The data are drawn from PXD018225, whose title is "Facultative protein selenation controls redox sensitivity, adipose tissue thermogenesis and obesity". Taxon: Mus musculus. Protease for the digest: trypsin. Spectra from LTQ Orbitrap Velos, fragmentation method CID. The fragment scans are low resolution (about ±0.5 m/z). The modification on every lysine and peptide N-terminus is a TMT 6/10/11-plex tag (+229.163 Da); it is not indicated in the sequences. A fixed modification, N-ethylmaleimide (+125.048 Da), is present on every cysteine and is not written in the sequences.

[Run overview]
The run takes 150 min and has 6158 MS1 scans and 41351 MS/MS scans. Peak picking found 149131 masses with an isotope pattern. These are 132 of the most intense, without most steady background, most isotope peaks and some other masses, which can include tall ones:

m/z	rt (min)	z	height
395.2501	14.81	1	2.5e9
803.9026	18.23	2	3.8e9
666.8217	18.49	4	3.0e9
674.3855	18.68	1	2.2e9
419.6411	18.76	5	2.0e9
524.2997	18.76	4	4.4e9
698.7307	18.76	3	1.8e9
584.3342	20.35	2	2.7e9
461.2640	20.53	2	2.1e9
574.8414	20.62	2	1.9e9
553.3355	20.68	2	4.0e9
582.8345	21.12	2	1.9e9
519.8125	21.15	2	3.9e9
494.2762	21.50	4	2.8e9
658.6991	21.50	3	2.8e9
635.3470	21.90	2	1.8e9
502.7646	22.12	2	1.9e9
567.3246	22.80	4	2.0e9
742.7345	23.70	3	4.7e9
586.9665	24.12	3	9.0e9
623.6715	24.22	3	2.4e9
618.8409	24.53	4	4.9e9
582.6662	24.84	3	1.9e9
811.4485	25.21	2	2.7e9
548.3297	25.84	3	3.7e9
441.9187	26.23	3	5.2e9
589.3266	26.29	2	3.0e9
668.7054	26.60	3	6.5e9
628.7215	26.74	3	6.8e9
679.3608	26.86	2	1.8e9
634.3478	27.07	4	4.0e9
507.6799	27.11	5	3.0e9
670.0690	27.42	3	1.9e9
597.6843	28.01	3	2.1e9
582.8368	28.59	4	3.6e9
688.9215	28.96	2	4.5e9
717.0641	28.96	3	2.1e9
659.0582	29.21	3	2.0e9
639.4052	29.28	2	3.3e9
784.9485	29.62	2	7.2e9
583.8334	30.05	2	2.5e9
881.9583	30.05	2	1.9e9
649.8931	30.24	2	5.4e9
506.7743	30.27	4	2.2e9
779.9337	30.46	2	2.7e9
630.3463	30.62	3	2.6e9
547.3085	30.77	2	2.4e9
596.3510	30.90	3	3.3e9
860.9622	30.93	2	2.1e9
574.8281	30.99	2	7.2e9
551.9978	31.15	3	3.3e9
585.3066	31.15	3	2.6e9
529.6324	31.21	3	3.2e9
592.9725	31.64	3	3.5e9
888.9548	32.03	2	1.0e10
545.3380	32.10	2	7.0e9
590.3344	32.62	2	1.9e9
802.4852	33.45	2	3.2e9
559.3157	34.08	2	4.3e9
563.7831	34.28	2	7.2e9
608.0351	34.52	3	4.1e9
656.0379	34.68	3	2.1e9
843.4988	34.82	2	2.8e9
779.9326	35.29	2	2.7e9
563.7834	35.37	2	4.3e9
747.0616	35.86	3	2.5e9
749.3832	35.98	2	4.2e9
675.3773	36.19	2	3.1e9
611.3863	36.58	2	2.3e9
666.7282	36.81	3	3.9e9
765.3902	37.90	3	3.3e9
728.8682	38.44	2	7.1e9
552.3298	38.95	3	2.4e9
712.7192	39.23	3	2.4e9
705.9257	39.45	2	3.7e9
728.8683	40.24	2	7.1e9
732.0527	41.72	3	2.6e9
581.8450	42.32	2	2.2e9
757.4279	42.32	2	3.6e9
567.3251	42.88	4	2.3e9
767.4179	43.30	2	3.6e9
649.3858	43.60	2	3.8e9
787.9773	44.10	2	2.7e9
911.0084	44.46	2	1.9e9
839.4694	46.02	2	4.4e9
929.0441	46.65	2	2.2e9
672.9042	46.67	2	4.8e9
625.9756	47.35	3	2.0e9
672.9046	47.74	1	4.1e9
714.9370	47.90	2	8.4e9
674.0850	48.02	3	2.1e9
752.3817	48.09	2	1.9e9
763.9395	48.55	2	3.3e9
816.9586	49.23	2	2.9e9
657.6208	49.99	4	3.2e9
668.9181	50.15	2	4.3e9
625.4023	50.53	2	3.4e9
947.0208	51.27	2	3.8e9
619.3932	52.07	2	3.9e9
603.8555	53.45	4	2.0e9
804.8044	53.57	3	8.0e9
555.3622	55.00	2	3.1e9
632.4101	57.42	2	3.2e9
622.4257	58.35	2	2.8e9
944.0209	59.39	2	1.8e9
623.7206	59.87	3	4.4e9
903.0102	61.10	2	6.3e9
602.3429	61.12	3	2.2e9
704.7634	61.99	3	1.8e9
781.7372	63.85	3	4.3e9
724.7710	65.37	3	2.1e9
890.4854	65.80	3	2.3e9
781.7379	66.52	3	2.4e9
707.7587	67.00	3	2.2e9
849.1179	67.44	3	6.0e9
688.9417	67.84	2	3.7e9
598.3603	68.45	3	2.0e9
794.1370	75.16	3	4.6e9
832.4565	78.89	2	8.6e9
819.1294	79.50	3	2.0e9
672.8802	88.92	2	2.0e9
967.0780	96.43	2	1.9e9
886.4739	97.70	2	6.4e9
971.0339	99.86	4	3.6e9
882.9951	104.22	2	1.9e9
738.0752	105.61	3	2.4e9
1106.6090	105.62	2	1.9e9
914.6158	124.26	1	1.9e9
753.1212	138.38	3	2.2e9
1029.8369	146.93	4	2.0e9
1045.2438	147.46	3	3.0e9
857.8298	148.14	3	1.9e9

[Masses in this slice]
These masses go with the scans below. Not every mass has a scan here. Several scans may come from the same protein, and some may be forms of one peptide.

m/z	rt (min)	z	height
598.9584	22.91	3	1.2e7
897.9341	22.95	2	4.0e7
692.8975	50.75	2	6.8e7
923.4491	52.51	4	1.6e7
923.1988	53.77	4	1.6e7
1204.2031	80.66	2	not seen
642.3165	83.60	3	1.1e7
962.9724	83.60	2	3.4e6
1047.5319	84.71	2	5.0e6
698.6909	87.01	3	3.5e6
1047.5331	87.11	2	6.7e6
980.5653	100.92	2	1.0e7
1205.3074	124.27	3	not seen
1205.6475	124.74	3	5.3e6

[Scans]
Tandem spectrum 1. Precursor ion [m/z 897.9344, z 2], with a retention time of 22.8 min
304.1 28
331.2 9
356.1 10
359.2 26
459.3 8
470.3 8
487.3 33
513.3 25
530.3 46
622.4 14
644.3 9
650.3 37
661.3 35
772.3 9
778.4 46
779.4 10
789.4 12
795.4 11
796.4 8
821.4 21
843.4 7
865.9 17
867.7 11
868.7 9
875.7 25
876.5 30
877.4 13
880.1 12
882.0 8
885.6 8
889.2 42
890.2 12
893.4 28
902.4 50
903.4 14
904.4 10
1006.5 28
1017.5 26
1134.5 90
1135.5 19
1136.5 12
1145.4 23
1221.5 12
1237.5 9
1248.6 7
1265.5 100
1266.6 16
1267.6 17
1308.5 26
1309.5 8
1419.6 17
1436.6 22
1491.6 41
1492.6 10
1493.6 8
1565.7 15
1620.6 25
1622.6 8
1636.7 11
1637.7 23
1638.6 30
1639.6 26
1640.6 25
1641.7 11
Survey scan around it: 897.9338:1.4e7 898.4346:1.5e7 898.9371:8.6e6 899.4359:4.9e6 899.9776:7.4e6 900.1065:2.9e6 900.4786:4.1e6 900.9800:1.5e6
Putative peptide: EQYQDLQMPEER - high
Fragment annotation:
- 1265.5: b8
- 1134.5: b7
- 902.4: y7
- 530.3: y4
- 778.4: b4
- 889.2: precursor-H2O++
- 1491.6: b10
- 650.3: b3
- 661.3: y5
- 487.3: b2
- 876.5: b5-NH3
- 304.1: y2
- 893.4: b5
- 1006.5: b6
- 1308.5: y10
- 359.2: b1
- 1017.5: y8
- 1620.6: b11
- 513.3: y4-NH3
- 1145.4: y9
- 1436.6: y11
- 1135.5: b7 isotope
- 1419.6: y11-NH3
- 1266.6: b8 isotope
- 622.4: a3
- 903.4: y7 isotope
- 877.4: b5-NH3 isotope
- 789.4: y6
- 1492.6: b10 isotope
- 779.4: b4 isotope
- 331.2: a1
- 772.3: y6-NH3
- 644.3: y5-NH3
- 1237.5: a8
- 1309.5: y10 isotope
- 459.3: a2
- 470.3: b2-NH3
- 1248.6: b8-NH3

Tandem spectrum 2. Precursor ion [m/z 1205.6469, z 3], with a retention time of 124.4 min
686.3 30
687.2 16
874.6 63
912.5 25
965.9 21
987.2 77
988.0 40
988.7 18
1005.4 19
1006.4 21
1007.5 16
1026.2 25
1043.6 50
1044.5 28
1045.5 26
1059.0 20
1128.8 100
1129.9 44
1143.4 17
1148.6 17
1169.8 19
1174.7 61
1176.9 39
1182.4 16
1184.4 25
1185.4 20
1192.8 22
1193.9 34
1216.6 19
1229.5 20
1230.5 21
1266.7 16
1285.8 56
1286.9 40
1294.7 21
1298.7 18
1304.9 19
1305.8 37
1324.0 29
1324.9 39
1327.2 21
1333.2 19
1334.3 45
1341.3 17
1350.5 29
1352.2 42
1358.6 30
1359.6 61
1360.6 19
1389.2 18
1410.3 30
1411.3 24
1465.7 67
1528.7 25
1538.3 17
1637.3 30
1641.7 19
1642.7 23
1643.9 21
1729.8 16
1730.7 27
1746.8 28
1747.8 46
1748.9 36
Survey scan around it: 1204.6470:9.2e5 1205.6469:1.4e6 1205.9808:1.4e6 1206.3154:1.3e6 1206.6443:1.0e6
Putative peptide: INNDLLMWEPADLLPTSSAAARPPGSSGFK isolated at M+1 - very low
Fragment annotation:
- 1128.8: y21++
- 987.2: y18++
- 1043.6: b7
- 1358.6: b9
- 686.3: b4
- 1746.8: y16
- 912.5: b6
- 1642.7: b12 isotope
- 1229.5: b8
- 1641.7: b12
- 1005.4: y8
- 687.2: b4 isotope

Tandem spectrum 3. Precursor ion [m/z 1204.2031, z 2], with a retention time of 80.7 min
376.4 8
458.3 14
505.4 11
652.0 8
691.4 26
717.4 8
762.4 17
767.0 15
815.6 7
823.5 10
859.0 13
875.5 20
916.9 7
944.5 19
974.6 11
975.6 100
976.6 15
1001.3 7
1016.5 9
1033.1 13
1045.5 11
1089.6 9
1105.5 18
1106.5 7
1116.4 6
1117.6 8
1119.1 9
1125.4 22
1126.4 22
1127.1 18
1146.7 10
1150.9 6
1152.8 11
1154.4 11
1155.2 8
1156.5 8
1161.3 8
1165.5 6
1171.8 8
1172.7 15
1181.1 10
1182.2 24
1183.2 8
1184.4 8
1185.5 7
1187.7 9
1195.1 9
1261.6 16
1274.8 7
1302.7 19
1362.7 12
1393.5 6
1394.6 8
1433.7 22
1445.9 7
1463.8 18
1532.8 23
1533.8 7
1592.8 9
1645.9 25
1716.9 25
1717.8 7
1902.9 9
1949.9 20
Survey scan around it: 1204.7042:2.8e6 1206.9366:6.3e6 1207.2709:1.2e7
Putative peptide: LDKETTGVMVLAWEK - high
Fragment annotation:
- 975.6: y13++
- 691.4: y3
- 1645.9: b11
- 1716.9: b12
- 1532.8: b10
- 1433.7: b9
- 1949.9: y13
- 875.5: y5
- 944.5: b4
- 1302.7: b8
- 1463.8: y11
- 1105.5: y7
- 762.4: y4
- 1261.6: y9
- 767.0: b10++
- 458.3: b2
- 859.0: b12++
- 1033.1: y14++
- 1362.7: y10
- 974.6: y6
- 1045.5: b5
- 505.4: y2
- 823.5: b11++
- 1146.7: b6
- 1195.1: precursor-H2O++
- 1187.7: y8-NH3
- 1016.5: b14++
- 1592.8: y12
- 717.4: b9++
- 652.0: b8++
- 376.4: y1
- 1274.8: a8
- 1106.5: y7 isotope
- 815.6: b3
- 1533.8: b10 isotope
- 1717.8: b12 isotope

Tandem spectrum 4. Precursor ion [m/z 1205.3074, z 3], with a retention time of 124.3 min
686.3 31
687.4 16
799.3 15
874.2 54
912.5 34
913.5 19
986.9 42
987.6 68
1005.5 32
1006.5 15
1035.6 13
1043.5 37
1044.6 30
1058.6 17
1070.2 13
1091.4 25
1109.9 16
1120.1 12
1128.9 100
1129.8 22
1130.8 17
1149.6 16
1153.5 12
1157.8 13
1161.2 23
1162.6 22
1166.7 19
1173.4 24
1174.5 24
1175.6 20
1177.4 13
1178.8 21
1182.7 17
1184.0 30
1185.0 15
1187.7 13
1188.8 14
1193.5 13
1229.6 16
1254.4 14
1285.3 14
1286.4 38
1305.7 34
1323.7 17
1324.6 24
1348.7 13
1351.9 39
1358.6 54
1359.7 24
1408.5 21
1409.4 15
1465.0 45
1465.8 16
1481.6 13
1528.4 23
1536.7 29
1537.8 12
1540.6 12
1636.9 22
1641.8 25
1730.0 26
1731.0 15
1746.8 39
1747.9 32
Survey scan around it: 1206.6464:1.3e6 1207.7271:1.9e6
Putative peptide: INNDLLMWEPADLLPTSSAAARPPGSSGFK - fairly high
Fragment annotation:
- 1128.9: y21++
- 874.2: y16++
- 1358.6: b9
- 1465.0: y26++
- 986.9: y18++
- 1351.9: y24++
- 1746.8: y16
- 1286.4: y23++
- 1043.5: b7
- 912.5: b6
- 1005.5: y8
- 1747.9: y16 isotope
- 686.3: b4
- 1641.8: b12
- 1091.4: y29+++
- 1359.7: b9 isotope
- 913.5: b6 isotope
- 1182.7: b20-H2O++
- 1229.6: b8
- 687.4: b4 isotope
- 799.3: b5
- 1006.5: y8 isotope
- 1035.6: y19-H2O++

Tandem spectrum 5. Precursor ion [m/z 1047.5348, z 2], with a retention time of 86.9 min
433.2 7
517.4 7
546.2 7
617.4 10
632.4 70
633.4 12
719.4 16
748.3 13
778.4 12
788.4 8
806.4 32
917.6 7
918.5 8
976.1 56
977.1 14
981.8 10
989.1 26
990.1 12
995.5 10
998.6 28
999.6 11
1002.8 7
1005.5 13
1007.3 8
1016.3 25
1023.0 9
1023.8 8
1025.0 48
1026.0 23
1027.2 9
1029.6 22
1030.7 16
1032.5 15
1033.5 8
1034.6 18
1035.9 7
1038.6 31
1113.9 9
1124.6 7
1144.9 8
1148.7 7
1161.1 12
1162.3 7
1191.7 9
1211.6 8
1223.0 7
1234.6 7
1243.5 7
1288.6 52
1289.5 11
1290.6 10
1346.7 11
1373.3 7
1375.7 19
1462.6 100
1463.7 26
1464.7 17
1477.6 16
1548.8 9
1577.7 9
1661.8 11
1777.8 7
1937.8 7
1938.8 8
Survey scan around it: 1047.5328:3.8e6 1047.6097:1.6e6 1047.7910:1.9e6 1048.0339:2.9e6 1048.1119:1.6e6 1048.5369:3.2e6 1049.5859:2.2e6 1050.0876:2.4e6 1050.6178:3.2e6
Putative peptide: SSLN[Deamidated]SSPWSGLMALGNSR - high
Fragment annotation:
- 1462.6: y14
- 632.4: b4
- 1288.6: y12
- 806.4: b6
- 1038.6: precursor-H2O++
- 1463.7: y14 isotope
- 1375.7: y13
- 719.4: b5
- 1477.6: b12
- 1005.5: y10
- 748.3: y7
- 633.4: b4 isotope
- 778.4: a6
- 1289.5: y12 isotope
- 1346.7: b11
- 1661.8: b14
- 617.4: y6
- 1577.7: y15
- 1191.7: y11
- 1548.8: b13
- 788.4: b6-H2O
- 918.5: y9
- 546.2: y5
- 433.2: y4
- 1148.7: a9
- 517.4: b3
- 1777.8: y17

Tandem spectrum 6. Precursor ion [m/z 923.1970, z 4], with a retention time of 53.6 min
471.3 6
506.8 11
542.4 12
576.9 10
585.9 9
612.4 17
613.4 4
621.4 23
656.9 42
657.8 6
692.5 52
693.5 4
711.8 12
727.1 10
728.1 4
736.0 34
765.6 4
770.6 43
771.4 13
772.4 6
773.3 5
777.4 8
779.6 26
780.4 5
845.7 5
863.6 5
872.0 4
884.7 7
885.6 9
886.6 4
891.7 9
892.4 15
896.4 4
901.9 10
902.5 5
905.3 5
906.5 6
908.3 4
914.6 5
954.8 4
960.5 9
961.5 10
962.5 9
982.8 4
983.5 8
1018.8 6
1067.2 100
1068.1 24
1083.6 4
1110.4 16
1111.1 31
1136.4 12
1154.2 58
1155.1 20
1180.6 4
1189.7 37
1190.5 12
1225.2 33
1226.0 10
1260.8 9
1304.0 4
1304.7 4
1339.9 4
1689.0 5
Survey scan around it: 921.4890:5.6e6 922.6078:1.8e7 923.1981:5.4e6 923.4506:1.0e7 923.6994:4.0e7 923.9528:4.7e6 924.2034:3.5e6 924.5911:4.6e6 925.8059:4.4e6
Putative peptide: RPAASSAAAASAAASSPAGGGGEAQELLEHCGVCR - fairly high
Fragment annotation:
- 1067.2: y19++
- 1154.2: y21++
- 692.5: b14++
- 656.9: b13++
- 1189.7: y22++
- 736.0: b15++
- 1225.2: y23++
- 779.6: b16++
- 621.4: b12++
- 1110.4: y20++
- 892.4: b19++
- 542.4: b10++
- 711.8: y19+++
- 506.8: b9++
- 727.1: b15-H2O++
- 585.9: b11++
- 1260.8: y24++
- 1018.8: y18++
- 471.3: b8++
- 906.5: y6-H2O
- 863.6: b18++
- 1339.9: y26++
- 1083.6: b10
- 1304.0: y25++
- 1180.6: y22-H2O++

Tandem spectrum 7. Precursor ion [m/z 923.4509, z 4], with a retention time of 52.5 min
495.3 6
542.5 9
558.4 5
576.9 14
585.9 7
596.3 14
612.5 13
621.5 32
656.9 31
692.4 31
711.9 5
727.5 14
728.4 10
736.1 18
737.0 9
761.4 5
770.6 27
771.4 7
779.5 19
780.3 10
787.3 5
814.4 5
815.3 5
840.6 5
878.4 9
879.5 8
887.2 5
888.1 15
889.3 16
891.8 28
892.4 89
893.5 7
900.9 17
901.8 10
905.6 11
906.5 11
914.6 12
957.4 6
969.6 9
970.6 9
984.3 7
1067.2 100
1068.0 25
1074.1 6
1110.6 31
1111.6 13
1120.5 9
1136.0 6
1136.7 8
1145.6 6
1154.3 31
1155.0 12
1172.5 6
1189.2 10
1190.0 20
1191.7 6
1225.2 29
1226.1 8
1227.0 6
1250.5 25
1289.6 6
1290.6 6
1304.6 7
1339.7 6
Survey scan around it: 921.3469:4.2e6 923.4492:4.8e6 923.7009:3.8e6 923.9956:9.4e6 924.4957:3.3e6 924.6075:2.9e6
Putative peptide: RPAASSAAAASAAASSPAGGGGEAQELLEHCGVCR isolated at M+1 - fairly high
Fragment annotation:
- 1067.2: y19++
- 892.4: b19++
- 621.5: b12++
- 692.4: b14++
- 1110.6: y20++
- 1154.3: y21++
- 656.9: b13++
- 1225.2: y23++
- 1190.0: y22++
- 779.5: b16++
- 736.1: b15++
- 542.5: b10++
- 585.9: b11++
- 1339.7: y26++
- 787.3: y5
- 711.9: y19+++

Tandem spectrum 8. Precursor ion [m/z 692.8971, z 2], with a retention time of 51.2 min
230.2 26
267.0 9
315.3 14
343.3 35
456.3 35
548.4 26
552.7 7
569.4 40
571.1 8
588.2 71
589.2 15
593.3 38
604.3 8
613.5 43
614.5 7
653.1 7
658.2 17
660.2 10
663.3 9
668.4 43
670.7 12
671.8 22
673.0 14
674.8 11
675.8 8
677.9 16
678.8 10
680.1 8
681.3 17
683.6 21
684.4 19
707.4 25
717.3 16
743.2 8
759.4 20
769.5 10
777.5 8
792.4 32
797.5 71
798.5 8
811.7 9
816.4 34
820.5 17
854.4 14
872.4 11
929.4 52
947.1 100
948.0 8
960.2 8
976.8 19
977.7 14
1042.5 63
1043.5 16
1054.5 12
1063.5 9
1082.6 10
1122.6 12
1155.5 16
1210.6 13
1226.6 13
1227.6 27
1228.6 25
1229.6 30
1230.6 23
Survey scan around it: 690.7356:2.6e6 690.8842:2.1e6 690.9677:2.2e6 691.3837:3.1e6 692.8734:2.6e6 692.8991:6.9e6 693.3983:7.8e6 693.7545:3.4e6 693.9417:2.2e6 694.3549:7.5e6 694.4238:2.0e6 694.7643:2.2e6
Putative peptide: LIIVEGCQR - high
Fragment annotation:
- 588.2: y4
- 797.5: b5
- 1042.5: y8
- 929.4: y7
- 668.4: b4
- 569.4: b3
- 456.3: b2
- 343.3: b1
- 816.4: y6
- 1043.5: y8 isotope
- 717.3: y5
- 589.2: y4 isotope
- 315.3: a1
- 854.4: b6
- 1210.6: b8
- 1082.6: b7
- 769.5: a5
- 798.5: b5 isotope

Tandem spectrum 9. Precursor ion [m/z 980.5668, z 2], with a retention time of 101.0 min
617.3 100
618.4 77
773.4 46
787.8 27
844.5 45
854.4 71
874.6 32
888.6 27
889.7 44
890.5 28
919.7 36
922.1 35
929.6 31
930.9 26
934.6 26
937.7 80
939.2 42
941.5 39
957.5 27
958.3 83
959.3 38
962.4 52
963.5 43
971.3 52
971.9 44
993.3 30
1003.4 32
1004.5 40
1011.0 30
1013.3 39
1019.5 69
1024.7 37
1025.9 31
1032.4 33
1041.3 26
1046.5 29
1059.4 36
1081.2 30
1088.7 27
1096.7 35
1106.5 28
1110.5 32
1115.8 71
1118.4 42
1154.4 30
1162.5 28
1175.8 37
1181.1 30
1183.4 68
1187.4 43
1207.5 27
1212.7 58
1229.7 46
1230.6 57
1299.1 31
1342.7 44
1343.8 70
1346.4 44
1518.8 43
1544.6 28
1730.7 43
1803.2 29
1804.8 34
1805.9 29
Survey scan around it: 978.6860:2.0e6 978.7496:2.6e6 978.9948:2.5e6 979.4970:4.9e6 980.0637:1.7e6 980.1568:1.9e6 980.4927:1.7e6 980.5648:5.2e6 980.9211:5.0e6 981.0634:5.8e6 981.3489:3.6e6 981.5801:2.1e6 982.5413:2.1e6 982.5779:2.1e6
Putative peptide: VLGFCQLNLPSGK isolated at M+1 - medium
Fragment annotation:
- 617.3: y4
- 971.3: precursor-H2O++
- 1229.7: b8
- 844.5: y6
- 1342.7: b9
- 874.6: b5
- 957.5: y7

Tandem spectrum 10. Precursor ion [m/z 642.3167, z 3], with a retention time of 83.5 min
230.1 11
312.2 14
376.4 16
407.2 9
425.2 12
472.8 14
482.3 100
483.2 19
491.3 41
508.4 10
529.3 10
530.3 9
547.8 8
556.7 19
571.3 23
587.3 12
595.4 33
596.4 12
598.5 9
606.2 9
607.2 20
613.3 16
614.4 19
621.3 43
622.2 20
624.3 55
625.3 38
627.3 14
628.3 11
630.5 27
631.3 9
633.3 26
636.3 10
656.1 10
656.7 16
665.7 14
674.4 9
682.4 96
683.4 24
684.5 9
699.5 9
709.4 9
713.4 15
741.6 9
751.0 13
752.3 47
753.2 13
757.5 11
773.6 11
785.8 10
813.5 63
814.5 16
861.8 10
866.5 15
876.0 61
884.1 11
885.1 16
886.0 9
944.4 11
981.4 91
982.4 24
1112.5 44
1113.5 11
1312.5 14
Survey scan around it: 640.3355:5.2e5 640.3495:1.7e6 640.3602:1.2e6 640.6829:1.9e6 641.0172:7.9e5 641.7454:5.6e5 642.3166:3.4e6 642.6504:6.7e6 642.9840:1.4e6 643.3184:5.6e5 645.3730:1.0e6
Putative peptide: YDLMNDMMSLGIHR - high
Fragment annotation:
- 482.3: y4
- 682.4: y6
- 981.4: b6
- 813.5: y7
- 876.0: b13++
- 752.3: b4
- 1112.5: b7
- 621.3: b3
- 491.3: b6++
- 595.4: y5
- 982.4: b6 isotope
- 683.4: y6 isotope
- 483.2: y4 isotope
- 556.7: b7++
- 613.3: b8-H2O++
- 814.5: y7 isotope
- 713.4: b10-H2O++
- 866.5: b5
- 312.2: y2
- 1312.5: b9-H2O
- 665.7: b9++
- 472.8: y8++
- 751.0: b11++
- 753.2: b4 isotope
- 587.3: y10++
- 596.4: y5 isotope
- 425.2: y3
- 944.4: y8
- 1113.5: b7 isotope
- 636.3: precursor-H2O+++
- 508.4: b2
- 709.4: y12++
- 407.2: y7++ or y3-H2O
- 547.8: b7-H2O++

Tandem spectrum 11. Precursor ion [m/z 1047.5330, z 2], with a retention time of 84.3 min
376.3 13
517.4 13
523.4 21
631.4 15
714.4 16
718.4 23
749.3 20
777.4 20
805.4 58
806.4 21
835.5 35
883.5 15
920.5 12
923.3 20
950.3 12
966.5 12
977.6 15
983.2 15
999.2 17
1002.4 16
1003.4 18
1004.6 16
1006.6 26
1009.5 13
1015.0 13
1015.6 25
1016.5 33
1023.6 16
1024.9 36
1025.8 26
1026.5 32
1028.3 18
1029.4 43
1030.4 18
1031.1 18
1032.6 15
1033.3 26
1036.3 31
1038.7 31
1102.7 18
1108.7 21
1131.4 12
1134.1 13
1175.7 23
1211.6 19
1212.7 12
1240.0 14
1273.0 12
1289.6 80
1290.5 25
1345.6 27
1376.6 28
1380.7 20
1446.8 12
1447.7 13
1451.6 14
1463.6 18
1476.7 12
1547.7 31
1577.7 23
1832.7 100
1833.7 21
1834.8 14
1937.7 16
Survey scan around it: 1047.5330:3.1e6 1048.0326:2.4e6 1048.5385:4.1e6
Putative peptide: SSLNSSPWSGLMALGN[Deamidated]SR - fairly high
Fragment annotation:
- 1832.7: b16
- 1289.6: y12
- 805.4: b6
- 1547.7: b13
- 1038.7: precursor-H2O++
- 1376.6: y13
- 1345.6: b11
- 1006.6: y10
- 1290.5: y12 isotope
- 718.4: b5
- 1577.7: y15
- 1175.7: b9
- 806.4: b6 isotope
- 1833.7: b16 isotope
- 777.4: a6
- 749.3: y7
- 1463.6: y14
- 631.4: b4
- 376.3: a2
- 1476.7: b12

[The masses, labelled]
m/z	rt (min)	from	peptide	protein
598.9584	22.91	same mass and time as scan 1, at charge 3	EQYQDLQMPEER	Pkp2
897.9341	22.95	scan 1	EQYQDLQMPEER	Pkp2
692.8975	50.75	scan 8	LIIVEGCQR	Atp1a2 (or a close relative)
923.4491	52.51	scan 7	RPAASSAAAASAAASSPAGGGGEAQELLEHCGVCR isolated at M+1	Trim28
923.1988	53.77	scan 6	RPAASSAAAASAAASSPAGGGGEAQELLEHCGVCR	Trim28
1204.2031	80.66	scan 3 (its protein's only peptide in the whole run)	LDKETTGVMVLAWEK	Rpusd4 (rests on one peptide)
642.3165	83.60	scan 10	YDLMNDMMSLGIHR	Coq5
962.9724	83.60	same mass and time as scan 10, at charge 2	YDLMNDMMSLGIHR	Coq5
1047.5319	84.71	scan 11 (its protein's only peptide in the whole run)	SSLNSSPWSGLMALGN[Deamidated]SR	Stt3b (rests on one peptide)
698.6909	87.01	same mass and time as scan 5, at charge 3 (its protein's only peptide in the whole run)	SSLN[Deamidated]SSPWSGLMALGNSR	Stt3b (rests on one peptide)
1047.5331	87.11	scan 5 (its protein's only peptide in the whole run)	SSLN[Deamidated]SSPWSGLMALGNSR	Stt3b (rests on one peptide)
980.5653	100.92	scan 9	VLGFCQLNLPSGK isolated at M+1 (uncertain)	Atp1a2, if the peptide is right
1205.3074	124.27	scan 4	INNDLLMWEPADLLPTSSAAARPPGSSGFK	Atg2a
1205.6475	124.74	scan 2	INNDLLMWEPADLLPTSSAAARPPGSSGFK isolated at M+1 (only a guess)	Atg2a, if the peptide is right